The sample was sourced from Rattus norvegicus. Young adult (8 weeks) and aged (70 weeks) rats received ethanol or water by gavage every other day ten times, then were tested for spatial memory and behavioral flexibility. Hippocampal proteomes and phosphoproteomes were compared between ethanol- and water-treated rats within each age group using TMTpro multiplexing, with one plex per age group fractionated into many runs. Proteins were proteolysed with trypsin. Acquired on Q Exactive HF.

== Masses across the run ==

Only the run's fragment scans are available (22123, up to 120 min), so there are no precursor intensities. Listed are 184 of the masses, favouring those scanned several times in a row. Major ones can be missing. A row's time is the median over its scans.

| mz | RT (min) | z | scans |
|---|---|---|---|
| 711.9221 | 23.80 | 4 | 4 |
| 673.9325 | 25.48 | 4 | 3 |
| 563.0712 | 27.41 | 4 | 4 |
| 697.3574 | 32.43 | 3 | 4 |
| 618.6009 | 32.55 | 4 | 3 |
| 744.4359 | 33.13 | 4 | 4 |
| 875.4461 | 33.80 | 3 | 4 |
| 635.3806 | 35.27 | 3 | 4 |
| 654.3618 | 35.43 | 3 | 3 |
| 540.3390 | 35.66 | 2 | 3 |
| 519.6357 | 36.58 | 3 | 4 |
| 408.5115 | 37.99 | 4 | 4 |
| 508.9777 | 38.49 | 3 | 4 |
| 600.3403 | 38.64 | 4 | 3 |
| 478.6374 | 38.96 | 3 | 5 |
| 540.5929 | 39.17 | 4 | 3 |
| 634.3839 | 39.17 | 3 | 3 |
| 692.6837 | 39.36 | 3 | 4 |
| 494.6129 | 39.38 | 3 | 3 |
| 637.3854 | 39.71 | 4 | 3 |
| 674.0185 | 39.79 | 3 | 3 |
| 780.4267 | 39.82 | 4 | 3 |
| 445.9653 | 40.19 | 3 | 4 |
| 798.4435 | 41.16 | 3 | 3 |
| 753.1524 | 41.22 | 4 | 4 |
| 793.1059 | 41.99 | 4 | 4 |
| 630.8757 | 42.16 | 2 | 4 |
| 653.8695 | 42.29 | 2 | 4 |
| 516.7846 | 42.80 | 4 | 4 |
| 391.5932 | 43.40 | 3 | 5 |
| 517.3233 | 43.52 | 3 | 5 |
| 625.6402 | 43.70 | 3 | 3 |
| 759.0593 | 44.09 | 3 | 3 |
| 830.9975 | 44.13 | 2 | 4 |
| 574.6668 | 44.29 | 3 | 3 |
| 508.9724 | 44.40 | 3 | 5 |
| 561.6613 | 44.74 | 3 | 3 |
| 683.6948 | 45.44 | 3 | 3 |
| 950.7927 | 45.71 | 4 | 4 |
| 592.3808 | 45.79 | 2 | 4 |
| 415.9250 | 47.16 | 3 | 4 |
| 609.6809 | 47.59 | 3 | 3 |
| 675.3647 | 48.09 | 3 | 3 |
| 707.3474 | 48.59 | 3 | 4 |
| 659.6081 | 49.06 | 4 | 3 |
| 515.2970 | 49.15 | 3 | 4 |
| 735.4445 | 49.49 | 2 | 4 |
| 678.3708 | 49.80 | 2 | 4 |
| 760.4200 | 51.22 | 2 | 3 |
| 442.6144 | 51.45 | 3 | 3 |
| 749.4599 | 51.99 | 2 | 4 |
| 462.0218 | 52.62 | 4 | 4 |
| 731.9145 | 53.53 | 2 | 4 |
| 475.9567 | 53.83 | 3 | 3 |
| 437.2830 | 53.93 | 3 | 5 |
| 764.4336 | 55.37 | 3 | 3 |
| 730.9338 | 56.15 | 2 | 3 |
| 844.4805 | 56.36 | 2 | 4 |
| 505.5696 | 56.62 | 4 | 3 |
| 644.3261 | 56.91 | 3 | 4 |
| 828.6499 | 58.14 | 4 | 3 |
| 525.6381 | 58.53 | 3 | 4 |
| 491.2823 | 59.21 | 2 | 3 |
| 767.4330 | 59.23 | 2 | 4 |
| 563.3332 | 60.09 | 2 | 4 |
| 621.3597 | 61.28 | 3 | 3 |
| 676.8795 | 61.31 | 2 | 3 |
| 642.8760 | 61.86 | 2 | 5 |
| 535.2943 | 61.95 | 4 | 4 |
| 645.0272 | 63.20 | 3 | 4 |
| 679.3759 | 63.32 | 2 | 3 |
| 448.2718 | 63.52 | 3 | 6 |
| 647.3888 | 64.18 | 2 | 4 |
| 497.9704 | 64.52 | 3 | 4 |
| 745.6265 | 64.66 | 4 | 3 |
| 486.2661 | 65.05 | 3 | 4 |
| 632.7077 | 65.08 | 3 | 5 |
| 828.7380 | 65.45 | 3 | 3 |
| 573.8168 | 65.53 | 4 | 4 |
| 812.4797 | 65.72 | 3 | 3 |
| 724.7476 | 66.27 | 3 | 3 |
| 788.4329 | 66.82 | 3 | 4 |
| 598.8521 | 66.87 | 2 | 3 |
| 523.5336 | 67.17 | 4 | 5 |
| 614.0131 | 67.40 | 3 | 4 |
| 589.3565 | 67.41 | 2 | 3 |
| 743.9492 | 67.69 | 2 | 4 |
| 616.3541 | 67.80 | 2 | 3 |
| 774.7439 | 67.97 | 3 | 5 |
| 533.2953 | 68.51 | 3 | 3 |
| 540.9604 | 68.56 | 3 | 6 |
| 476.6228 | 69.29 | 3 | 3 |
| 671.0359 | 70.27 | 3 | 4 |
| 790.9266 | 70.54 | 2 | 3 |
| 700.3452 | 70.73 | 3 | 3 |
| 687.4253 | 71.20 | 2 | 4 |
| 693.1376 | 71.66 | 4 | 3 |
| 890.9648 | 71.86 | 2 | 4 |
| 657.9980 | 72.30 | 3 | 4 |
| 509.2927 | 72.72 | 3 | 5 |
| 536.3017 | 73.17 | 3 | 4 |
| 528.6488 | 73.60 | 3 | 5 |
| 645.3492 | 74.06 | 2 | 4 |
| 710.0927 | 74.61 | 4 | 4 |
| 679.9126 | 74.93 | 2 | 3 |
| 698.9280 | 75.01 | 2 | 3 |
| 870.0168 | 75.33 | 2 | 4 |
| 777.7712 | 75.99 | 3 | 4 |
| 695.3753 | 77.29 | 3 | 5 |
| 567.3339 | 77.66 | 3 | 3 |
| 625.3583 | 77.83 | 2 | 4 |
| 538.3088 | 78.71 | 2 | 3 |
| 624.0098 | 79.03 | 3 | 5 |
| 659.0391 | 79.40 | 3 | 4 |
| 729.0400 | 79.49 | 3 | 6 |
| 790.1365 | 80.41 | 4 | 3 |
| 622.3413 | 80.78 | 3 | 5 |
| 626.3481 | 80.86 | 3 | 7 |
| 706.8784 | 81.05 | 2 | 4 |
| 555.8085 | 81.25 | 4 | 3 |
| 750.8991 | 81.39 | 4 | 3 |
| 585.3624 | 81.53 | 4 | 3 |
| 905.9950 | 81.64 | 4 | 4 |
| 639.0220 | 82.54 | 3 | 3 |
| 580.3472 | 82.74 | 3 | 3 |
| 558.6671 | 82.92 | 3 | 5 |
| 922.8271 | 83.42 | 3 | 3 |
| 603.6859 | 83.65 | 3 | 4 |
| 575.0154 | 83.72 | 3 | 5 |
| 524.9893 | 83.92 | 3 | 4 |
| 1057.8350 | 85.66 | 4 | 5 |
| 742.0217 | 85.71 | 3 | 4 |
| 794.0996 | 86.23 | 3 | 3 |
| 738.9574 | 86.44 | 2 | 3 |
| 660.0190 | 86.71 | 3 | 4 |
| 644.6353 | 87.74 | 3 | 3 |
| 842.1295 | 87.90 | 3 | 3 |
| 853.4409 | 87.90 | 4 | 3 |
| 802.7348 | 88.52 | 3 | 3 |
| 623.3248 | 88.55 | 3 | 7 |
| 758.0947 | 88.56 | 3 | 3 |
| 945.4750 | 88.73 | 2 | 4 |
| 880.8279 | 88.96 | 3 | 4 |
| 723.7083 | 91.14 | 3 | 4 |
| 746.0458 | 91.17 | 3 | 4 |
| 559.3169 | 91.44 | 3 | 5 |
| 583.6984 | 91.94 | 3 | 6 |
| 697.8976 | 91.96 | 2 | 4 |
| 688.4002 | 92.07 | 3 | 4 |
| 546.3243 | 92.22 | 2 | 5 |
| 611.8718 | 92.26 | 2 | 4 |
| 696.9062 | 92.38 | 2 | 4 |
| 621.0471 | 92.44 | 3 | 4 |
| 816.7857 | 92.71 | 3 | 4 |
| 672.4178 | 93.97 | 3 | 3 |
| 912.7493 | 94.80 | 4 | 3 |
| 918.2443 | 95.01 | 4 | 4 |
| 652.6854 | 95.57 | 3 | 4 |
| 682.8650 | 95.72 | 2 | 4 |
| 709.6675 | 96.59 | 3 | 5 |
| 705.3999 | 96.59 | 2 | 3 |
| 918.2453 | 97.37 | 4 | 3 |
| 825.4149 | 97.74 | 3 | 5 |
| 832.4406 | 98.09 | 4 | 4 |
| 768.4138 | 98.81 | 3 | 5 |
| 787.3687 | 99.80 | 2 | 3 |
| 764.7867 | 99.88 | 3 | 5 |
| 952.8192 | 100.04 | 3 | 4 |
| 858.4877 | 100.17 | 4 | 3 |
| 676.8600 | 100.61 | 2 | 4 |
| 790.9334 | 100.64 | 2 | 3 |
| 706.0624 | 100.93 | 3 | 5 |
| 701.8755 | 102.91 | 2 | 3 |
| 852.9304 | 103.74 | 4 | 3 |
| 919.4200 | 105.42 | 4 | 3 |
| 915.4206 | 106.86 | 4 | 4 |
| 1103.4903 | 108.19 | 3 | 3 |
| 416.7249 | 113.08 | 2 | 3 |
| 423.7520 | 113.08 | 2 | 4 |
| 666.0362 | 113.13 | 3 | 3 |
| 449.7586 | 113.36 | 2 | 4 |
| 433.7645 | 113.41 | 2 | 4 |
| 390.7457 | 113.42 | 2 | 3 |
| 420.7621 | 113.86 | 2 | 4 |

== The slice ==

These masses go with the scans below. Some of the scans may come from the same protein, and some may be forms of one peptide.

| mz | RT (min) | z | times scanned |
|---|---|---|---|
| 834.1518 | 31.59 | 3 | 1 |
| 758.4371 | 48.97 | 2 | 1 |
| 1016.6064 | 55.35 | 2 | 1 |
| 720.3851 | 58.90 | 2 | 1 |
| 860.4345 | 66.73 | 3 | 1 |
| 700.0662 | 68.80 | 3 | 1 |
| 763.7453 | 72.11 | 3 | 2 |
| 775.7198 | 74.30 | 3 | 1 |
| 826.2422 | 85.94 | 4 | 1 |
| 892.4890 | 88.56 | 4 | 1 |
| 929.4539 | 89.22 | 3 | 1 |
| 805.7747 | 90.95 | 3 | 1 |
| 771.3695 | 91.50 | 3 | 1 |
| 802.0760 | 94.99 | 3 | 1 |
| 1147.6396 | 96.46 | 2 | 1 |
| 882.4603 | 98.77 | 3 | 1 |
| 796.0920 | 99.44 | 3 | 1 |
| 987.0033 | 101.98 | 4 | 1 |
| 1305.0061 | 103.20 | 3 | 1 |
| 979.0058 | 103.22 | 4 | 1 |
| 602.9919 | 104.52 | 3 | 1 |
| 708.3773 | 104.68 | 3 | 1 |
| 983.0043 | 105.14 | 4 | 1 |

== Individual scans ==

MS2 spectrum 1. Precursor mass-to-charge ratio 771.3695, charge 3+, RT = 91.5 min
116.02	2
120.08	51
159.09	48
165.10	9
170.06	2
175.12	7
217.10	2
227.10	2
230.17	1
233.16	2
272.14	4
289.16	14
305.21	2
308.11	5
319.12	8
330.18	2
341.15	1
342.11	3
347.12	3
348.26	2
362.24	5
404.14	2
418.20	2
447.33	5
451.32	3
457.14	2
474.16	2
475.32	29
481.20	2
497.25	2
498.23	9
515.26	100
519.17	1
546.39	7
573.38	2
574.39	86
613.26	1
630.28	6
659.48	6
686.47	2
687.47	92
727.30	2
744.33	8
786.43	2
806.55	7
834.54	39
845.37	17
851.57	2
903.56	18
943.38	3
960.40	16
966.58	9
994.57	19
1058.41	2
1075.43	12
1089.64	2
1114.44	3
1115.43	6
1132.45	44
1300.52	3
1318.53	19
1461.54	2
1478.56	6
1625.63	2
Fragment ions: {"175.12": "y1", "289.16": "y2", "418.20": "y3", "515.26": "y4", "630.28": "y5", "744.33": "y6", "845.37": "y7", "960.40": "y8", "1075.43": "y9", "1132.45": "y10", "1318.53": "y11", "1478.56": "y12", "1625.63": "y13", "362.24": "b1", "475.32": "b2", "574.39": "b3", "687.47": "b4", "834.54": "b5", "994.57": "b6", "272.14": "y2-NH3", "497.25": "y4-H2O", "498.23": "y4-NH3", "613.26": "y5-NH3", "727.30": "y6-NH3", "943.38": "y8-NH3", "1058.41": "y9-NH3", "1114.44": "y10-H2O", "1115.43": "y10-NH3", "1300.52": "y11-H2O", "1461.54": "y12-NH3", "447.33": "a2", "546.39": "a3", "659.48": "a4", "806.55": "a5", "966.58": "a6", "227.10": "internal PE", "308.11": "internal FC[Carbamidomethyl]", "319.12": "internal C[Carbamidomethyl]W-CO", "341.15": "internal PEN", "347.12": "internal C[Carbamidomethyl]W", "404.14": "internal C[Carbamidomethyl]WG", "474.16": "internal WGDD", "519.17": "internal C[Carbamidomethyl]WGD", "120.08": "immonium F", "159.09": "immonium W", "305.21": "tag ion"}
Sequence: [TMTpro]-GLVIFC[Carbamidomethyl]WGDDTNDPENR
Match probability: 0.99

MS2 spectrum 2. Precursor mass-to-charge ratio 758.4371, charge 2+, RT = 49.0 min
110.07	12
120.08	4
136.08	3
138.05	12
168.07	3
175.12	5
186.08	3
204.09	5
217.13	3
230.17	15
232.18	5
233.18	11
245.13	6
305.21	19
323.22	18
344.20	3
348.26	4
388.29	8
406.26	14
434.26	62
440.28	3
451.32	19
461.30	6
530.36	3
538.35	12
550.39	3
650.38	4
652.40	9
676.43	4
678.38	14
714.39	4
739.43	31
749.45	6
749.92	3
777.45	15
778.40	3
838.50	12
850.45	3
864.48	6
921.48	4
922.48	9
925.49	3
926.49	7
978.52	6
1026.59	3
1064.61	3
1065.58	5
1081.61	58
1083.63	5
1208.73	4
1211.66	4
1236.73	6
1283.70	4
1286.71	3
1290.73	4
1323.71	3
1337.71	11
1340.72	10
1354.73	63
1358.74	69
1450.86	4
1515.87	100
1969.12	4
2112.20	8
Fragment ions: {"451.32": "y1", "538.35": "y2", "652.40": "y3", "739.43": "y4", "838.50": "y5", "434.26": "b1", "678.38": "b3", "777.45": "b4", "864.48": "b5", "978.52": "b6", "1064.61": "y7-H2O", "406.26": "a1", "650.38": "a3", "749.45": "a4", "749.92": "parent-NH3^2+", "1515.87": "parent", "344.20": "internal PFV", "120.08": "immonium F", "305.21": "tag ion"}
Sequence: [TMTpro]-EPFVSNSK[TMTpro]
Match probability: 0.99

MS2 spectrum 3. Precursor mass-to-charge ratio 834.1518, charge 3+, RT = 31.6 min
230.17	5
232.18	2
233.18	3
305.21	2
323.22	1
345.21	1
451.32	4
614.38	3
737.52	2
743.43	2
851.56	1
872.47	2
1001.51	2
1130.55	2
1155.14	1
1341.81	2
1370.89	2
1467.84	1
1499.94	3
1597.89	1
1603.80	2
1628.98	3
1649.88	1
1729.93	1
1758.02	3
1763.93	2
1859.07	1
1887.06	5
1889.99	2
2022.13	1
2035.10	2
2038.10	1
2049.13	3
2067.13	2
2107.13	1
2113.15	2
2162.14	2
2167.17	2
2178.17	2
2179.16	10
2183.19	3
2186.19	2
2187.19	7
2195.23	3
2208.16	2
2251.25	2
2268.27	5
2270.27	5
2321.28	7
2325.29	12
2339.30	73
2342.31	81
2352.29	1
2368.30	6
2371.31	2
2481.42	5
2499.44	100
Fragment ions: {"451.32": "y1", "614.38": "y2", "743.43": "y3", "872.47": "y4", "1001.51": "y5", "1130.55": "y6", "1649.88": "y8", "1763.93": "y9", "737.52": "b1", "851.56": "b2", "1370.89": "b4", "1499.94": "b5", "1628.98": "b6", "1758.02": "b7", "1887.06": "b8", "1859.07": "a8", "305.21": "tag ion"}
Sequence: [TMTpro]-K[TMTpro]NSK[TMTpro]EEEEYK[TMTpro]
Match probability: 0.90

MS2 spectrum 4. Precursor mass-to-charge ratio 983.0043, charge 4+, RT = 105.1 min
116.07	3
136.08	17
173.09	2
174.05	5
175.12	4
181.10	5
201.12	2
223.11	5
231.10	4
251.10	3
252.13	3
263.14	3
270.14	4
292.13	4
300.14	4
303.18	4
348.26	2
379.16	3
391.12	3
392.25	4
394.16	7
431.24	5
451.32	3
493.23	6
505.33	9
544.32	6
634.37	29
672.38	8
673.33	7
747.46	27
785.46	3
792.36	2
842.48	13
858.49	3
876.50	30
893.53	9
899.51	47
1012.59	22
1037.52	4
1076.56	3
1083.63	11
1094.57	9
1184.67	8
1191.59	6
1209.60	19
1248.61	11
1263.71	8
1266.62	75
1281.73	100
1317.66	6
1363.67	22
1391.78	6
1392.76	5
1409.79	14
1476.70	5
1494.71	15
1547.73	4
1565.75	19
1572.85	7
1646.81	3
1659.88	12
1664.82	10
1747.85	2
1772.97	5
Fragment ions: {"175.12": "y1", "303.18": "y2", "431.24": "y3", "544.32": "y4", "672.38": "y5", "785.46": "y6", "842.48": "y7", "899.51": "y8", "1012.59": "y9", "1083.63": "y10", "1184.67": "y11", "1281.73": "y12", "1409.79": "y13", "1572.85": "y14", "1659.88": "y15", "1772.97": "y16", "392.25": "b1", "505.33": "b2", "634.37": "b3", "747.46": "b4", "876.50": "b5", "1094.57": "b6", "1209.60": "b7", "1266.62": "b8", "1363.67": "b9", "1494.71": "b10", "1565.75": "b11", "1664.82": "b12", "1263.71": "y12-H2O", "1391.78": "y13-H2O", "1392.76": "y13-NH3", "858.49": "b5-H2O", "1076.56": "b6-H2O", "1191.59": "b7-H2O", "1248.61": "b8-H2O", "1476.70": "b10-H2O", "1547.73": "b11-H2O", "1646.81": "b12-H2O", "1747.85": "b13-H2O", "173.09": "internal TA", "201.12": "internal VT", "223.11": "internal SY-CO", "231.10": "internal TE", "251.10": "internal SY", "252.13": "internal PTA-H2O", "263.14": "internal YV", "270.14": "internal PTA", "292.13": "internal YQ", "300.14": "internal PMA", "379.16": "internal SYQ", "391.12": "internal W[Dioxidation]DG", "394.16": "internal TEY", "493.23": "internal VTEY", "136.08": "immonium Y"}
Sequence: [TMTpro]-SIELEW[Dioxidation]DGPMAVTEYVISYQPTALGGLQLQQR
Match probability: 0.90

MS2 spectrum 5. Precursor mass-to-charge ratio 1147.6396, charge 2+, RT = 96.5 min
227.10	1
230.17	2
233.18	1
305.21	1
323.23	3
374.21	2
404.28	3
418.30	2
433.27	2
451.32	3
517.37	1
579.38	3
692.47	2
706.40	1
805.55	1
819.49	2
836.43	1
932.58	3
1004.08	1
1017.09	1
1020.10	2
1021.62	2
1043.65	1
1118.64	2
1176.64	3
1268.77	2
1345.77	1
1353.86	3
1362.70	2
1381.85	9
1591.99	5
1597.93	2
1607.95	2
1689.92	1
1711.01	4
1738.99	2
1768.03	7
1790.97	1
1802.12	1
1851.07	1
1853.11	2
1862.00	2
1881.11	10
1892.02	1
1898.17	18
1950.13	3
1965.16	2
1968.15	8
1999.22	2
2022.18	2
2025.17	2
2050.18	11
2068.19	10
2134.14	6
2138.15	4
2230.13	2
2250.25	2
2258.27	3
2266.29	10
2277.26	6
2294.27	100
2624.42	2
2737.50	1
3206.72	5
Fragment ions: {"374.21": "y3", "836.43": "y7", "1176.64": "y10", "1362.70": "y12", "1689.92": "y15", "1790.97": "y16", "1862.00": "y17", "433.27": "b1", "706.40": "b4", "819.49": "b5", "932.58": "b6", "1118.64": "b8", "1345.77": "b10", "2294.27": "parent", "305.21": "tag ion"}
Sequence: [TMTpro]-QATTIIADNIIFLSDQAR
Match probability: 0.90

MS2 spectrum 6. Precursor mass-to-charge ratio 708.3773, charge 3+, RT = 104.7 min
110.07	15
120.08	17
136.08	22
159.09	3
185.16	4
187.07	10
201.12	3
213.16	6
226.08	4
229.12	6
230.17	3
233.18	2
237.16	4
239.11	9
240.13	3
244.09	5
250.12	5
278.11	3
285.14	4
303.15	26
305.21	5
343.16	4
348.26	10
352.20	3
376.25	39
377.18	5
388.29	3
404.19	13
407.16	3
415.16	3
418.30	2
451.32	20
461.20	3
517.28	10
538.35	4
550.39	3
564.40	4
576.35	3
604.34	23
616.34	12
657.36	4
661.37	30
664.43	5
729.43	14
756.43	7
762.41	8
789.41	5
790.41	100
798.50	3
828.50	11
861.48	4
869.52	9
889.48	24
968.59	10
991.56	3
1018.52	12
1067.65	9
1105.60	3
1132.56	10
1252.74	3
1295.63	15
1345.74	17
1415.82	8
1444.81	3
Fragment ions: {"303.15": "y2", "404.19": "y3", "517.28": "y4", "616.34": "y5", "729.43": "y6", "828.50": "y7", "991.56": "y8", "1105.60": "y9", "376.25": "b1", "604.34": "b3", "661.37": "b4", "790.41": "b5", "889.48": "b6", "1018.52": "b7", "1132.56": "b8", "1295.63": "b9", "285.14": "y2-H2O", "348.26": "a1", "576.35": "a3", "762.41": "a5", "861.48": "a6", "185.16": "internal VI-CO", "187.07": "internal GE", "201.12": "internal EV-CO", "213.16": "internal VI", "226.08": "internal EN-H2O", "229.12": "internal EV", "239.11": "internal TH", "244.09": "internal EN", "250.12": "internal NY-CO", "278.11": "internal NY", "343.16": "internal VEN", "352.20": "internal LTH", "377.18": "internal NYV", "407.16": "internal ENY", "415.16": "internal PMGE", "110.07": "immonium H", "120.08": "immonium F", "136.08": "immonium Y", "305.21": "tag ion"}
Sequence: [TMTpro]-APMGEVENYVIVLTHF
Match probability: 0.99

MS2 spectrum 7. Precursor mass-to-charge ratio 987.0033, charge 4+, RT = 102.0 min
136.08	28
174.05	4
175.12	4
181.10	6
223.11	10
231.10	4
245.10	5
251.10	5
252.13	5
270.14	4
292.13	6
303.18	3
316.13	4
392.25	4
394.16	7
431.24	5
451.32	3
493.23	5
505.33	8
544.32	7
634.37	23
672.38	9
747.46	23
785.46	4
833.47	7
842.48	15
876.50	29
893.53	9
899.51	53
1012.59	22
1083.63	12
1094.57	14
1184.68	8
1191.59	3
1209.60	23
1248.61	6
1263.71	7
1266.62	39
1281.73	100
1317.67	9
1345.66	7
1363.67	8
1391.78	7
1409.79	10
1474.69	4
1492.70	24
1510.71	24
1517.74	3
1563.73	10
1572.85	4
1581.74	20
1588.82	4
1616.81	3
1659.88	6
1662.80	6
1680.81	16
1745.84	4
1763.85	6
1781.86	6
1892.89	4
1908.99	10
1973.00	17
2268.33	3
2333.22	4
Compared with scan 4, this peptide measures about 16.00 Da heavier. Shared peaks include scan 4's y8, y9, y10, y11, y12, y13, y14 and y15. Moved by the same mass: scan 4's b10 to 1510.71, b11 to 1581.74, b12 to 1680.81.
Fragment ions: {"175.12": "y1", "303.18": "y2", "431.24": "y3", "544.32": "y4", "672.38": "y5", "785.46": "y6", "842.48": "y7", "899.51": "y8", "1012.59": "y9", "1083.63": "y10", "1184.68": "y11", "1281.73": "y12", "1409.79": "y13", "1572.85": "y14", "1659.88": "y15", "392.25": "b1", "505.33": "b2", "634.37": "b3", "747.46": "b4", "876.50": "b5", "1094.57": "b6", "1209.60": "b7", "1266.62": "b8", "1363.67": "b9", "1510.71": "b10", "1581.74": "b11", "1680.81": "b12", "1781.86": "b13", "1263.71": "y12-H2O", "1391.78": "y13-H2O", "1191.59": "b7-H2O", "1248.61": "b8-H2O", "1345.66": "b9-H2O", "1492.70": "b10-H2O", "1517.74": "b11-CH4SO", "1563.73": "b11-H2O", "1616.81": "b12-CH4SO", "1662.80": "b12-H2O", "1763.85": "b13-H2O", "1892.89": "b14-H2O", "1973.00": "parent^2+", "223.11": "internal SY-CO", "231.10": "internal TE", "245.10": "internal PM[Oxidation]", "251.10": "internal SY", "252.13": "internal PTA-H2O", "270.14": "internal PTA", "292.13": "internal YQ", "316.13": "internal PM[Oxidation]A", "394.16": "internal TEY", "493.23": "internal VTEY", "136.08": "immonium Y"}
Sequence: [TMTpro]-SIELEW[Dioxidation]DGPM[Oxidation]AVTEYVISYQPTALGGLQLQQR
Match probability: 0.90

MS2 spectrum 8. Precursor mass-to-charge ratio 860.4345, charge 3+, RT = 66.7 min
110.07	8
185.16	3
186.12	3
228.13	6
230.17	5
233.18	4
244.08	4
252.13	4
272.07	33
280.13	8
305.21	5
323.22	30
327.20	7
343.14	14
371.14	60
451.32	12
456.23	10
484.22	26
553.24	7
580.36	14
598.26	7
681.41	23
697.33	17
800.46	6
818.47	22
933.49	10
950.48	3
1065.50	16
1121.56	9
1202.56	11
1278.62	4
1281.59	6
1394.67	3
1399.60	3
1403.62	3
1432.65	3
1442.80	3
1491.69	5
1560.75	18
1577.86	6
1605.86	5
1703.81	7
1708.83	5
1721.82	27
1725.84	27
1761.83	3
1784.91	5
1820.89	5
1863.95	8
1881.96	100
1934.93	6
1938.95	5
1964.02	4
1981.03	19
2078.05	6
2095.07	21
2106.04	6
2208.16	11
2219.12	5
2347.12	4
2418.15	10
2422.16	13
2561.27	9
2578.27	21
Fragment ions: {"451.32": "y1", "580.36": "y2", "681.41": "y3", "818.47": "y4", "933.49": "y5", "1121.56": "y7", "1281.59": "y8", "1394.67": "y9", "1761.83": "b13", "800.46": "y4-H2O", "1560.75": "y11-H2O", "1065.50": "y16-NH3^2+", "110.07": "immonium H", "305.21": "tag ion"}
Sequence: [TMTpro]-QC[Carbamidomethyl]VIN[Ammonia-loss]VPSLC[Carbamidomethyl]GMDHTEK[TMTpro]
Match probability: 0.50
Alternative assignments: [TMTpro]-Q[Ammonia-loss]C[Carbamidomethyl]VINVPSLC[Carbamidomethyl]GMDHTEK[TMTpro] 0.25
The doubt is over which residue is modified.

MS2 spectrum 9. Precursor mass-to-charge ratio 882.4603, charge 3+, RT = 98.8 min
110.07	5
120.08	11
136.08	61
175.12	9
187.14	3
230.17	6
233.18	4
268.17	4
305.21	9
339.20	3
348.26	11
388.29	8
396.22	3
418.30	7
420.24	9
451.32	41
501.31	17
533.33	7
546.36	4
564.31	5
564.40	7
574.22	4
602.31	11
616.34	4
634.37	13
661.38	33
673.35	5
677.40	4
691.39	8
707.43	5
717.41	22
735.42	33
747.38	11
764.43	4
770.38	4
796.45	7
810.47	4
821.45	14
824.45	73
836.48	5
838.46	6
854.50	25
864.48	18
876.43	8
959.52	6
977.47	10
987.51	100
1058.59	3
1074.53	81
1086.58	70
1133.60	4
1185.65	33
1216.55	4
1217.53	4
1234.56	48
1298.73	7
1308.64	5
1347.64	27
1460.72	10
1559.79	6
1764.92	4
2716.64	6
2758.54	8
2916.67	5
Fragment ions: {"175.12": "y1", "501.31": "y4", "616.34": "y5", "747.38": "y6", "876.43": "y7", "977.47": "y8", "1074.53": "y9", "1234.56": "y10", "1347.64": "y11", "1460.72": "y12", "1559.79": "y13", "418.30": "b1", "546.36": "b2", "661.38": "b3", "824.45": "b4", "987.51": "b5", "1086.58": "b6", "1185.65": "b7", "1298.73": "b8", "1216.55": "y10-H2O", "1217.53": "y10-NH3", "796.45": "a4", "959.52": "a5", "1058.59": "a6", "574.22": "internal PTEMD", "136.08": "immonium Y", "305.21": "tag ion"}
Sequence: [TMTpro]-LQDYYVVILC[Carbamidomethyl]PTEMDVQVR
Match probability: 0.99

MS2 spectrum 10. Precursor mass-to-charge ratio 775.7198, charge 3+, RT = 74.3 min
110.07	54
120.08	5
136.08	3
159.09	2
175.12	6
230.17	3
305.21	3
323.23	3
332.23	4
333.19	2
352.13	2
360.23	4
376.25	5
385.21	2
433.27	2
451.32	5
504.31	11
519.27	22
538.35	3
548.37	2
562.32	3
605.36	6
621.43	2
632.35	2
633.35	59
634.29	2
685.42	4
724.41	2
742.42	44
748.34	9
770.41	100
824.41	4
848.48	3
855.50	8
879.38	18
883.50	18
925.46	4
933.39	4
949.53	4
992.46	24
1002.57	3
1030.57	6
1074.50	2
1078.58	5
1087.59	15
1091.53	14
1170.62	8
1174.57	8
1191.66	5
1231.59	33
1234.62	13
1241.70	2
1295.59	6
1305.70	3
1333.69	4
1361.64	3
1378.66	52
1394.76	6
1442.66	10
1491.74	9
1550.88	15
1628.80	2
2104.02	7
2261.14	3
Fragment ions: {"175.12": "y1", "333.19": "y3", "519.27": "y4", "634.29": "y5", "748.34": "y6", "879.38": "y7", "992.46": "y8", "1091.53": "y9", "1295.59": "y11", "1442.66": "y12", "376.25": "b1", "504.31": "b2", "633.35": "b3", "770.41": "b4", "883.50": "b5", "1030.57": "b6", "1087.59": "b7", "1234.62": "b8", "1333.69": "b9", "1074.50": "y9-NH3", "1174.57": "y10-CH4SO", "1231.59": "y11-CH4SO", "1378.66": "y12-CH4SO", "1491.74": "y13-CH4SO", "1628.80": "y14-CH4SO", "1170.62": "b8-CH4SO", "605.36": "a3", "742.42": "a4", "855.50": "a5", "1002.57": "a6", "1305.70": "a9", "352.13": "internal FGM[Oxidation]", "110.07": "immonium H", "120.08": "immonium F", "159.09": "immonium W", "305.21": "tag ion"}
Sequence: [TMTpro]-AQEHIFGM[Oxidation]VLMNDWSAR
Match probability: 0.99

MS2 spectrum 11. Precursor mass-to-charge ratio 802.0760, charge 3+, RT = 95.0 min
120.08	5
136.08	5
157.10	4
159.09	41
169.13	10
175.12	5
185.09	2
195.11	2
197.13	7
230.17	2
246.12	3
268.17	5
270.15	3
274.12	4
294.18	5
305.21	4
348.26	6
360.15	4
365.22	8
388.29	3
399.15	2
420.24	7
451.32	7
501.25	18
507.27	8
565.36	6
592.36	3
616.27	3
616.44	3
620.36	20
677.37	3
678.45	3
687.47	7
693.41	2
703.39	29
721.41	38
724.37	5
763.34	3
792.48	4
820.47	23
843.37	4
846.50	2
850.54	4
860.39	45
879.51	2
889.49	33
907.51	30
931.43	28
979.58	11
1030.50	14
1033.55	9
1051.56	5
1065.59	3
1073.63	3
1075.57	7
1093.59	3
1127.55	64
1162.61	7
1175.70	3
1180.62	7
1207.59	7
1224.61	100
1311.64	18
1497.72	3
Fragment ions: {"175.12": "y1", "501.25": "y3", "616.27": "y4", "763.34": "y5", "860.39": "y6", "931.43": "y7", "1030.50": "y8", "1127.55": "y9", "1224.61": "y10", "1311.64": "y11", "1497.72": "y12", "420.24": "b1", "507.27": "b2", "620.36": "b3", "721.41": "b4", "820.47": "b5", "907.51": "b6", "1093.59": "b7", "1180.62": "b8", "843.37": "y6-NH3", "1207.59": "y10-NH3", "703.39": "b4-H2O", "889.49": "b6-H2O", "1075.57": "b7-H2O", "1162.61": "b8-H2O", "592.36": "a3", "693.41": "a4", "792.48": "a5", "879.51": "a6", "1065.59": "a7", "157.10": "internal SP-CO", "169.13": "internal PV-CO", "185.09": "internal SP", "195.11": "internal PP", "197.13": "internal PV", "246.12": "internal SW-CO", "268.17": "internal PVA", "274.12": "internal SW", "294.18": "internal PPV", "360.15": "internal PFD", "365.22": "internal PPVA", "120.08": "immonium F", "136.08": "immonium Y", "159.09": "immonium W", "305.21": "tag ion"}
Sequence: [TMTpro]-DSLTVSWSPPVAPFDYYR
Match probability: 0.99

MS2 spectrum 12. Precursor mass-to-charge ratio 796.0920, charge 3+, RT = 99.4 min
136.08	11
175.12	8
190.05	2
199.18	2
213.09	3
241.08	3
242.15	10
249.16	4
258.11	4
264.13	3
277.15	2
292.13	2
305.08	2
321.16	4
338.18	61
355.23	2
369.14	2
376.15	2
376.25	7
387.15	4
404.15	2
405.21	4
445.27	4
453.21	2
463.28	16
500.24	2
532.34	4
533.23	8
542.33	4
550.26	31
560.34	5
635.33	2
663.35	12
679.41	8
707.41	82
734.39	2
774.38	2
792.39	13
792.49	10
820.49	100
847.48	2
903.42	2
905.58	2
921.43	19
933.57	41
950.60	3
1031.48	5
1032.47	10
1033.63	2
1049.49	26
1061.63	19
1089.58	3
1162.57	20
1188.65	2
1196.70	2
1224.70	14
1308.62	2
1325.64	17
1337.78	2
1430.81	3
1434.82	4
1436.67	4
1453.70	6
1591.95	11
Fragment ions: {"175.12": "y1", "338.18": "y2", "453.21": "y3", "550.26": "y4", "663.35": "y5", "792.39": "y6", "921.43": "y7", "1049.49": "y8", "1162.57": "y9", "1325.64": "y10", "1453.70": "y11", "376.25": "b1", "463.28": "b2", "560.34": "b3", "707.41": "b4", "820.49": "b5", "933.57": "b6", "1061.63": "b7", "1224.70": "b8", "1337.78": "b9", "321.16": "y2-NH3", "533.23": "y4-NH3", "774.38": "y6-H2O", "903.42": "y7-H2O", "1031.48": "y8-H2O", "1032.47": "y8-NH3", "1308.62": "y10-NH3", "1436.67": "y11-NH3", "445.27": "b2-H2O", "542.33": "b3-H2O", "532.34": "a3", "679.41": "a4", "792.49": "a5", "905.58": "a6", "1033.63": "a7", "1196.70": "a8", "213.09": "internal PD", "242.15": "internal LQ", "249.16": "internal YI-CO", "258.11": "internal QE", "264.13": "internal QY-CO", "277.15": "internal YI", "292.13": "internal QY", "355.23": "internal LLQ", "369.14": "internal QEE-H2O", "376.15": "internal PDY", "387.15": "internal QEE", "405.21": "internal LQY", "500.24": "internal IQEE", "136.08": "immonium Y"}
Sequence: [TMTpro]-ASPFLLQYIQEEIPDYR
Match probability: 0.99

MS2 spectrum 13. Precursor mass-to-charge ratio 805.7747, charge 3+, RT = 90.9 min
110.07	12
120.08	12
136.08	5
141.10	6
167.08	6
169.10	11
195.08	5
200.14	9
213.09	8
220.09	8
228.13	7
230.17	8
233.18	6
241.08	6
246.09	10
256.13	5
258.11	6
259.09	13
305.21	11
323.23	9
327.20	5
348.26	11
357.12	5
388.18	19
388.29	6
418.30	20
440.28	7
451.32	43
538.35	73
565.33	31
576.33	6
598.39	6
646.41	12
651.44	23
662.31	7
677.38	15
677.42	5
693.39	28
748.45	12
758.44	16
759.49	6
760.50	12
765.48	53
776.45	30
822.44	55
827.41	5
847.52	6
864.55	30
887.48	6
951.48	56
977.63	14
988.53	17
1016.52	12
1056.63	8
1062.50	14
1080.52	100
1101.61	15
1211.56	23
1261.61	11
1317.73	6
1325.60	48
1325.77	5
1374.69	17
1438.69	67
Fragment ions: {"451.32": "y1", "538.35": "y2", "651.44": "y3", "765.48": "y4", "864.55": "y5", "977.63": "y6", "418.30": "b1", "565.33": "b2", "693.39": "b3", "822.44": "b4", "951.48": "b5", "1080.52": "b6", "1211.56": "b7", "1325.60": "b8", "1438.69": "b9", "748.45": "y4-NH3", "847.52": "y5-NH3", "758.44": "b4-CH4SO", "887.48": "b5-CH4SO", "1016.52": "b6-CH4SO", "1062.50": "b6-H2O", "1261.61": "b8-CH4SO", "1374.69": "b9-CH4SO", "200.14": "internal NI-CO", "228.13": "internal NI", "241.08": "internal EE-H2O", "246.09": "internal MN", "258.11": "internal QE", "259.09": "internal EE", "327.20": "internal LVN", "440.28": "internal NILV", "305.21": "tag ion"}
Sequence: [TMTpro]-LM[Oxidation]QEEEMNILVNLSK[TMTpro]
Match probability: 0.99

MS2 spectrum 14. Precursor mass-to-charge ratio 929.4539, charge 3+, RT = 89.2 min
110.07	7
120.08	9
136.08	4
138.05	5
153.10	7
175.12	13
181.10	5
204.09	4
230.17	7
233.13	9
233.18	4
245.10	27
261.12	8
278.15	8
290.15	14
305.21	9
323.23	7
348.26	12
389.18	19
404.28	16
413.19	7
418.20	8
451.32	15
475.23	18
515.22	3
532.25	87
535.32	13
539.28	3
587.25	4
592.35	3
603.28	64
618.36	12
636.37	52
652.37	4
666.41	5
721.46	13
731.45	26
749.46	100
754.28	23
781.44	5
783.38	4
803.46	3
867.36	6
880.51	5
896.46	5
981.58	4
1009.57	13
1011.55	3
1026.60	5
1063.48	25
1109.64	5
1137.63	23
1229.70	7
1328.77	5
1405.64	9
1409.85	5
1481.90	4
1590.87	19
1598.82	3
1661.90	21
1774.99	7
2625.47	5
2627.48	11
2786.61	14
Fragment ions: {"175.12": "y1", "290.15": "y2", "418.20": "y3", "475.23": "y4", "532.25": "y5", "603.28": "y6", "754.28": "y7", "867.36": "y8", "1063.48": "y10", "1405.64": "y14", "404.28": "b1", "535.32": "b2", "636.37": "b3", "749.46": "b4", "1009.57": "b6", "1137.63": "b7", "515.22": "y5-NH3", "618.36": "b3-H2O", "731.45": "b4-H2O", "721.46": "a4", "981.58": "a6", "1109.64": "a7", "233.13": "internal PY-CO", "245.10": "internal PM[Oxidation]", "261.12": "internal PY", "389.18": "internal PYQ", "413.19": "internal PM[Oxidation]PA", "539.28": "internal PASSPV", "587.25": "internal PM[Oxidation]PASS", "136.08": "immonium Y", "305.21": "tag ion"}
Sequence: [TMTpro]-VMTIPYQPM[Oxidation]PASSPVIC[Trioxidation]AGGQDR
Match probability: 0.85

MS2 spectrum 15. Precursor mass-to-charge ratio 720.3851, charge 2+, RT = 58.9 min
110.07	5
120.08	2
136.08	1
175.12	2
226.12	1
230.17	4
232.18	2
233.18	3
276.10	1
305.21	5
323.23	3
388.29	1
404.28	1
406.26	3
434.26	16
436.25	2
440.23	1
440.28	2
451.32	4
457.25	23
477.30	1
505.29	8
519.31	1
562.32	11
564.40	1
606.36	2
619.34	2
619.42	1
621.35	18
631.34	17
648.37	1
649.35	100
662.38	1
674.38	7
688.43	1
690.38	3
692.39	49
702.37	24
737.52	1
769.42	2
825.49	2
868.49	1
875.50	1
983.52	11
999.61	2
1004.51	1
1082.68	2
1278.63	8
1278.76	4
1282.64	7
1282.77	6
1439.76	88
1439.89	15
Fragment ions: {"175.12": "y1", "457.25": "y4", "1004.51": "y9", "436.25": "b1", "606.36": "b3", "769.42": "b4", "868.49": "b5", "983.52": "b6", "440.23": "y4-NH3", "1439.76": "parent", "136.08": "immonium Y", "305.21": "tag ion"}
Sequence: [TMTpro]-MGLYVDPQGR
Match probability: 0.80

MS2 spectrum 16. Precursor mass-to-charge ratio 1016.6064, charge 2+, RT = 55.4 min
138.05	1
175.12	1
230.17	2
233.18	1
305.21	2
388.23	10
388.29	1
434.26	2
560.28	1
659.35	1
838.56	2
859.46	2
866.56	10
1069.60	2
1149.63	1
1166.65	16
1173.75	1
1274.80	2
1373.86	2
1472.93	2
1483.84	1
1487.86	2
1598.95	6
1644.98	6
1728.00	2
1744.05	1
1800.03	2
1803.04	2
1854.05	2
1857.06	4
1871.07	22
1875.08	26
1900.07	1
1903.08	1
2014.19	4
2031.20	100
Fragment ions: {"175.12": "y1", "388.23": "y4", "560.28": "y6", "659.35": "y7", "859.46": "y9", "1069.60": "y11", "1166.65": "y12", "1598.95": "y13", "434.26": "b1", "866.56": "b2", "1173.75": "b5", "1274.80": "b6", "1373.86": "b7", "1472.93": "b8", "1644.98": "b10", "1744.05": "b11", "1149.63": "y12-NH3", "838.56": "a2", "305.21": "tag ion"}
Sequence: [TMTpro]-EK[TMTpro]PPITVVGDVGGR
Match probability: 0.99

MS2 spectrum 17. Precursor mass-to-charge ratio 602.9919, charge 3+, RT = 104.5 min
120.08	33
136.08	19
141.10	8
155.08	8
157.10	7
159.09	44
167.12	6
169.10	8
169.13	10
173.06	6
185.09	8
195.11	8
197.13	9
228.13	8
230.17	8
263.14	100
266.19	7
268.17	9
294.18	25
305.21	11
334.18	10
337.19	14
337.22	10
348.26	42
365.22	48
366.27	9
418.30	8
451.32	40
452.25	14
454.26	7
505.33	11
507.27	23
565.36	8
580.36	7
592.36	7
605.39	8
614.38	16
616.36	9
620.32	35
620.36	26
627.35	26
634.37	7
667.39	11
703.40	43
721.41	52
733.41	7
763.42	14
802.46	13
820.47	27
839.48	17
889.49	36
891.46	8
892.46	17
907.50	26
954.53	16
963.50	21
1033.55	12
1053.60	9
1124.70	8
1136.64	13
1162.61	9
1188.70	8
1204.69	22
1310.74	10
Against scan 11, the neutral mass is about 597.25 Da lighter. The peaks in common include that scan's b2, b3, b4, b5 and b6. Moved by the same mass: scan 11's y6 to 263.14 (y2 here), y7 to 334.18 (y3 here), y10 to 627.35 (y6 here).
Fragment ions: {"263.14": "y2", "334.18": "y3", "627.35": "y6", "507.27": "b2", "620.36": "b3", "721.41": "b4", "820.47": "b5", "907.50": "b6", "703.40": "b4-H2O", "802.46": "b5-H2O", "889.49": "b6-H2O", "1162.61": "b8-H2O", "592.36": "a3", "141.10": "internal AP-CO", "157.10": "internal SP-CO", "167.12": "internal PP-CO", "169.10": "internal AP", "169.13": "internal PV-CO", "185.09": "internal SP", "195.11": "internal PP", "197.13": "internal PV", "268.17": "internal PVA", "294.18": "internal PPV", "365.22": "internal PPVA", "120.08": "immonium F", "159.09": "immonium W", "305.21": "tag ion"}
Sequence: [TMTpro]-DSLTVSWSPPVAPF
Match probability: 0.99

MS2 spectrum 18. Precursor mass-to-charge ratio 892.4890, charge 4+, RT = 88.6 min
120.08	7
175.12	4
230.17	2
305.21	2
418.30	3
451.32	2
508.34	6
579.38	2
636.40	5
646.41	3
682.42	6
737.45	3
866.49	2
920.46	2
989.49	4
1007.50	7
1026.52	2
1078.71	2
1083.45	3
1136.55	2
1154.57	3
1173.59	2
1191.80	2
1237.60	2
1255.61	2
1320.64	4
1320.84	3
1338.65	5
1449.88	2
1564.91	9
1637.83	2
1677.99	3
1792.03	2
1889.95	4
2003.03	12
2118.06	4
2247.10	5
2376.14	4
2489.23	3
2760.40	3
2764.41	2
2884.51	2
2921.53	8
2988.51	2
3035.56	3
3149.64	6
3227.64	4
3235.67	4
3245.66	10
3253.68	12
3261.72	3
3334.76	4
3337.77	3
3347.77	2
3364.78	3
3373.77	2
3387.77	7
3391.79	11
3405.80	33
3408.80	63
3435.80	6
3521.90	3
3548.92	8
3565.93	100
Fragment ions: {"175.12": "y1", "682.42": "y6", "1889.95": "y18", "2003.03": "y19", "2118.06": "y20", "2247.10": "y21", "2376.14": "y22", "2489.23": "y23", "2921.53": "y24", "3149.64": "y26", "418.30": "b1", "646.41": "b3", "1078.71": "b4", "1191.80": "b5", "1320.84": "b6", "1449.88": "b7", "1564.91": "b8", "1677.99": "b9", "1792.03": "b10", "3261.72": "b25-H2O", "305.21": "tag ion"}
Sequence: [TMTpro]-IIDK[TMTpro]LEEDINSSMTNSTAASRPPVTLR
Match probability: 0.90

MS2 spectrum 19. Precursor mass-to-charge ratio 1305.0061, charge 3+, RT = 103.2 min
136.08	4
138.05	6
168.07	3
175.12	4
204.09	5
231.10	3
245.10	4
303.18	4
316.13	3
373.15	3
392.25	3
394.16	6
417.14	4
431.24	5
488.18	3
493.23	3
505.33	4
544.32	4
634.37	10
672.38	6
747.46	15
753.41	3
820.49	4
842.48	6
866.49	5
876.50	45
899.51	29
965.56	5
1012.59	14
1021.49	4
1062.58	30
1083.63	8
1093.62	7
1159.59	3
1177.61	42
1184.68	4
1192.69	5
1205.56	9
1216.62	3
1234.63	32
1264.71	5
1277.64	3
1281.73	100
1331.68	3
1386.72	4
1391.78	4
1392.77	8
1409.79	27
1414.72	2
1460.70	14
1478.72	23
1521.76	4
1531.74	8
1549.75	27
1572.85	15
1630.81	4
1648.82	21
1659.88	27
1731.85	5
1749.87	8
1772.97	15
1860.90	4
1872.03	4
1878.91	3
Compared with scan 7, this peptide measures about 31.99 Da lighter. The peaks in common include scan 7's y8, y9, y10, y11, y12, y13, y14 and y15. Moved by the same mass: scan 7's b6 to 1062.58, b7 to 1177.61, b8 to 1234.63, b9 to 1331.68, b10 to 1478.72.
Fragment ions: {"175.12": "y1", "303.18": "y2", "431.24": "y3", "544.32": "y4", "672.38": "y5", "842.48": "y7", "899.51": "y8", "1012.59": "y9", "1083.63": "y10", "1184.68": "y11", "1281.73": "y12", "1409.79": "y13", "1572.85": "y14", "1659.88": "y15", "1772.97": "y16", "1872.03": "y17", "392.25": "b1", "505.33": "b2", "634.37": "b3", "747.46": "b4", "876.50": "b5", "1062.58": "b6", "1177.61": "b7", "1234.63": "b8", "1331.68": "b9", "1478.72": "b10", "1549.75": "b11", "1648.82": "b12", "1749.87": "b13", "1878.91": "b14", "1264.71": "y12-NH3", "1391.78": "y13-H2O", "1392.77": "y13-NH3", "1159.59": "b7-H2O", "1216.62": "b8-H2O", "1414.72": "b10-CH4SO", "1460.70": "b10-H2O", "1531.74": "b11-H2O", "1630.81": "b12-H2O", "1731.85": "b13-H2O", "1860.90": "b14-H2O", "1521.76": "a11", "231.10": "internal TE", "245.10": "internal PM[Oxidation]", "316.13": "internal PM[Oxidation]A", "373.15": "internal GPM[Oxidation]A", "394.16": "internal TEY", "417.14": "internal DGPM[Oxidation]", "488.18": "internal EWDG", "493.23": "internal VTEY", "136.08": "immonium Y"}
Sequence: [TMTpro]-SIELEWDGPM[Oxidation]AVTEYVISYQPTALGGLQLQQR
Match probability: 0.99

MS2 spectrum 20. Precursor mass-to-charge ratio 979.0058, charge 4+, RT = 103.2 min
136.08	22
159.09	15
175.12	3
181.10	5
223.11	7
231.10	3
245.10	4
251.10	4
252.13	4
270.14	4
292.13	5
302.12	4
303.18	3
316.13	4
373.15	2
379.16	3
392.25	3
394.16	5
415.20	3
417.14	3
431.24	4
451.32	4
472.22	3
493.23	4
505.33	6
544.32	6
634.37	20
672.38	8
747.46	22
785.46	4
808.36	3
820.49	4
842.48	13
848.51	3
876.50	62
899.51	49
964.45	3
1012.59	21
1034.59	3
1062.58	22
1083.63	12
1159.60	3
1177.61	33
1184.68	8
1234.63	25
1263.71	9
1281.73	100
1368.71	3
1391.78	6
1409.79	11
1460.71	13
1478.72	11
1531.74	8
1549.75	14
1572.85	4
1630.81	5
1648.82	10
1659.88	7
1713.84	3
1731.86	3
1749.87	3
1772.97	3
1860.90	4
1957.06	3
The same neutral mass as scan 19, in a different charge state and at about the same time. Shared peaks include that scan's y9, y10, y11, y12, y13, y14, y15 and y16.
Fragment ions: {"175.12": "y1", "303.18": "y2", "431.24": "y3", "544.32": "y4", "672.38": "y5", "785.46": "y6", "842.48": "y7", "899.51": "y8", "1012.59": "y9", "1083.63": "y10", "1184.68": "y11", "1281.73": "y12", "1409.79": "y13", "1572.85": "y14", "1659.88": "y15", "1772.97": "y16", "1368.71": "y25^2+", "392.25": "b1", "505.33": "b2", "634.37": "b3", "747.46": "b4", "876.50": "b5", "1062.58": "b6", "1177.61": "b7", "1234.63": "b8", "1478.72": "b10", "1549.75": "b11", "1648.82": "b12", "1749.87": "b13", "1263.71": "y12-H2O", "1391.78": "y13-H2O", "1159.60": "b7-H2O", "1460.71": "b10-H2O", "1531.74": "b11-H2O", "1630.81": "b12-H2O", "1731.86": "b13-H2O", "1860.90": "b14-H2O", "848.51": "a5", "1034.59": "a6", "223.11": "internal SY-CO", "231.10": "internal TE", "245.10": "internal PM[Oxidation]", "251.10": "internal SY", "252.13": "internal PTA-H2O", "270.14": "internal PTA", "292.13": "internal YQ", "302.12": "internal WD", "316.13": "internal PM[Oxidation]A", "373.15": "internal GPM[Oxidation]A", "379.16": "internal SYQ", "394.16": "internal TEY", "415.20": "internal PM[Oxidation]AV", "417.14": "internal DGPM[Oxidation]", "493.23": "internal VTEY", "136.08": "immonium Y", "159.09": "immonium W"}
Sequence: [TMTpro]-SIELEWDGPM[Oxidation]AVTEYVISYQPTALGGLQLQQR
Match probability: 0.99

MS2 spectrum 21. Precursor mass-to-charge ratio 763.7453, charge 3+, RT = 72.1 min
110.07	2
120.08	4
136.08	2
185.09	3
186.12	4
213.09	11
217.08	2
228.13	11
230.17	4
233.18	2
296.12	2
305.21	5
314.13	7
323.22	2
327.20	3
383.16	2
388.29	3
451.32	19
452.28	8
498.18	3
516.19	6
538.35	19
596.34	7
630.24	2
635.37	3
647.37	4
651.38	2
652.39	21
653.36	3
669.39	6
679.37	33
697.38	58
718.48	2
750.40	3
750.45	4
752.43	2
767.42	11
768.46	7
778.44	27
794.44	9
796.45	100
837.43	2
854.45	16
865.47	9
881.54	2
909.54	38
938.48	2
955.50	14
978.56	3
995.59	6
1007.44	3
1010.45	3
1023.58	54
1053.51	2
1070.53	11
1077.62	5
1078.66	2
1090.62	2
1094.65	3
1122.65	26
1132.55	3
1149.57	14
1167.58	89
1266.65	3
Fragment ions: {"451.32": "y1", "538.35": "y2", "652.39": "y3", "767.42": "y4", "854.45": "y5", "955.50": "y6", "1070.53": "y7", "1167.58": "y8", "1266.65": "y9", "452.28": "b1", "596.34": "b3", "697.38": "b4", "796.45": "b5", "909.54": "b6", "1023.58": "b7", "1122.65": "b8", "635.37": "y3-NH3", "750.40": "y4-NH3", "837.43": "y5-NH3", "938.48": "y6-NH3", "1053.51": "y7-NH3", "1149.57": "y8-H2O", "679.37": "b4-H2O", "778.44": "b5-H2O", "669.39": "a4", "881.54": "a6", "995.59": "a7", "1094.65": "a8", "185.09": "internal PD-CO", "213.09": "internal PD", "217.08": "internal DT", "228.13": "internal LN", "296.12": "internal PDT-H2O", "314.13": "internal PDT", "327.20": "internal VLN", "516.19": "internal PDTSD", "630.24": "internal PDTSDN", "120.08": "immonium F", "305.21": "tag ion"}
Sequence: [TMTpro]-FSGTVLNVPDTSDNSK[TMTpro]
Match probability: 0.99

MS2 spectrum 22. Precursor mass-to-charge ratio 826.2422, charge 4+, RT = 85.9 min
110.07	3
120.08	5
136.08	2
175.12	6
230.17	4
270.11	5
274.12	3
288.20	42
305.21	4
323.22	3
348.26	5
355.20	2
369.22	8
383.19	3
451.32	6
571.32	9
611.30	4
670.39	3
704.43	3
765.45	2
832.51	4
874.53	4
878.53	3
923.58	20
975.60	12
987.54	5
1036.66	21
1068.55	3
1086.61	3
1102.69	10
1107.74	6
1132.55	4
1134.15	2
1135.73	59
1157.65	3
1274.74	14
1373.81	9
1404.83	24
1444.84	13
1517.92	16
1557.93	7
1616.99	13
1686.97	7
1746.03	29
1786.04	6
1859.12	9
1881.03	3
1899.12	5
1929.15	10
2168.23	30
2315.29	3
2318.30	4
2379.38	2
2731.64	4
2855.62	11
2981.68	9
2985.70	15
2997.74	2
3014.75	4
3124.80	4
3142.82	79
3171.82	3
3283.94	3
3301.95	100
Fragment ions: no ion series assigned
Sequence: no reliable match

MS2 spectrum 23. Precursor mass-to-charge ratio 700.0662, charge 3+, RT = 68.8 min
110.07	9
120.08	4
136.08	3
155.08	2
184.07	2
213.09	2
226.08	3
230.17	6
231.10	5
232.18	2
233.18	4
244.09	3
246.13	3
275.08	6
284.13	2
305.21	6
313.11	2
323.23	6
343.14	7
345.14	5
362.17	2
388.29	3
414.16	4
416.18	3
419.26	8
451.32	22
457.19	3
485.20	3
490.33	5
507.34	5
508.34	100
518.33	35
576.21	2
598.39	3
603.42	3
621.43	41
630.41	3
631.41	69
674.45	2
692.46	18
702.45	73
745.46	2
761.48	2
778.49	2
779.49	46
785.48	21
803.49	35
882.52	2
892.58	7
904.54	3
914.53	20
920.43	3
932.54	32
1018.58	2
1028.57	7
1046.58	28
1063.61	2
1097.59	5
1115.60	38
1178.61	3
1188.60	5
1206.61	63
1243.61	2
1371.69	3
Fragment ions: {"451.32": "y1", "508.34": "y2", "621.43": "y3", "692.46": "y4", "779.49": "y5", "892.58": "y6", "419.26": "b1", "518.33": "b2", "631.41": "b3", "702.45": "b4", "803.49": "b5", "932.54": "b6", "1046.58": "b7", "1206.61": "b8", "674.45": "y4-H2O", "761.48": "y5-H2O", "785.48": "b5-H2O", "914.53": "b6-H2O", "1028.57": "b7-H2O", "1188.60": "b8-H2O", "490.33": "a2", "603.42": "a3", "904.54": "a6", "1018.58": "a7", "1178.61": "a8", "213.09": "internal TE-H2O", "226.08": "internal EN-H2O", "231.10": "internal TE", "244.09": "internal EN", "275.08": "internal NC[Carbamidomethyl]", "345.14": "internal TEN", "416.18": "internal ATEN", "305.21": "tag ion"}
Sequence: [TMTpro]-NVIATENC[Carbamidomethyl]ISAIGK[TMTpro]
Match probability: 0.99

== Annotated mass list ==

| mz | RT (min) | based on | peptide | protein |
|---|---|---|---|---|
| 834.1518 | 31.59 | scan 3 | [TMTpro]-K[TMTpro]NSK[TMTpro]EEEEYK[TMTpro] | Fnbp1 |
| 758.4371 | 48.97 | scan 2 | [TMTpro]-EPFVSNSK[TMTpro] | Sos1 |
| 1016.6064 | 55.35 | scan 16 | [TMTpro]-EK[TMTpro]PPITVVGDVGGR | Prpsap2 (or a close relative) |
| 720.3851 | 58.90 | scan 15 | [TMTpro]-MGLYVDPQGR (uncertain) | Cdc42bpb, if the peptide is right |
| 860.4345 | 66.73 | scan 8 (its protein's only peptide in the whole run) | [TMTpro]-QC[Carbamidomethyl]VIN[Ammonia-loss]VPSLC[Carbamidomethyl]GMDHTEK[TMTpro] (only a guess) | Prkca, if the peptide is right (rests on one peptide) |
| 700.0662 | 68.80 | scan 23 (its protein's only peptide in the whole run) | [TMTpro]-NVIATENC[Carbamidomethyl]ISAIGK[TMTpro] | Ranbp6 (rests on one peptide) |
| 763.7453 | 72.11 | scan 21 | [TMTpro]-FSGTVLNVPDTSDNSK[TMTpro] | Cdc42bpb |
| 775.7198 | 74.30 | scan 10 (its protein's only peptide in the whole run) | [TMTpro]-AQEHIFGM[Oxidation]VLMNDWSAR | Fah (rests on one peptide) |
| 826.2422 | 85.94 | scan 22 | not assigned | - |
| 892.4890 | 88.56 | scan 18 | [TMTpro]-IIDK[TMTpro]LEEDINSSMTNSTAASRPPVTLR | Pcbp1 |
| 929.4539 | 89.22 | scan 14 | [TMTpro]-VMTIPYQPM[Oxidation]PASSPVIC[Trioxidation]AGGQDR | Pcbp1 |
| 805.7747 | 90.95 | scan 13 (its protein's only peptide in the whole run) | [TMTpro]-LM[Oxidation]QEEEMNILVNLSK[TMTpro] | Pde1a (rests on one peptide) |
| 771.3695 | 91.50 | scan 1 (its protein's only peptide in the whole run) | [TMTpro]-GLVIFC[Carbamidomethyl]WGDDTNDPENR | Gpcpd1 (rests on one peptide) |
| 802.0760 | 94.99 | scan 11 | [TMTpro]-DSLTVSWSPPVAPFDYYR | a variant or close relative of Tnr |
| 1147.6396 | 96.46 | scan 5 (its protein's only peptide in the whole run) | [TMTpro]-QATTIIADNIIFLSDQAR | Ssbp1 (rests on one peptide) |
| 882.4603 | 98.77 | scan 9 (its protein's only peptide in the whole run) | [TMTpro]-LQDYYVVILC[Carbamidomethyl]PTEMDVQVR | Kcnt2 (rests on one peptide) |
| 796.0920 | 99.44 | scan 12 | [TMTpro]-ASPFLLQYIQEEIPDYR | Prpsap2 |
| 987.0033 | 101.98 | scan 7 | [TMTpro]-SIELEW[Dioxidation]DGPM[Oxidation]AVTEYVISYQPTALGGLQLQQR | a variant or close relative of Tnr |
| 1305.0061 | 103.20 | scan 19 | [TMTpro]-SIELEWDGPM[Oxidation]AVTEYVISYQPTALGGLQLQQR | a variant or close relative of Tnr |
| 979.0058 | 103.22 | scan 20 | [TMTpro]-SIELEWDGPM[Oxidation]AVTEYVISYQPTALGGLQLQQR | a variant or close relative of Tnr |
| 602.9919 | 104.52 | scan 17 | [TMTpro]-DSLTVSWSPPVAPF | Tnr |
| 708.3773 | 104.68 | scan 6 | [TMTpro]-APMGEVENYVIVLTHF | Tnr |
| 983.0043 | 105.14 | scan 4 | [TMTpro]-SIELEW[Dioxidation]DGPMAVTEYVISYQPTALGGLQLQQR | a variant or close relative of Tnr |

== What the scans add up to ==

- Scans 4, 6, 7, 11, 17, 19 and 20: 4 peptides of Tenascin-R (Tnr, Q05546) or of its close relatives.
- Scans 12 and 16: 2 peptides of Phosphoribosyl pyrophosphate synthase-associated protein 2 (Prpsap2, O08618). These scans cover residues 165-181 and 250-263 of its 369 residues. 1 of the peptides could also come from a close relative.
- Scans 14 and 18: 2 peptides of Poly(rC) binding protein 1 (Pcbp1, A0A8I6AH91). These scans cover residues 75-101 and 178-200 of its 356 residues.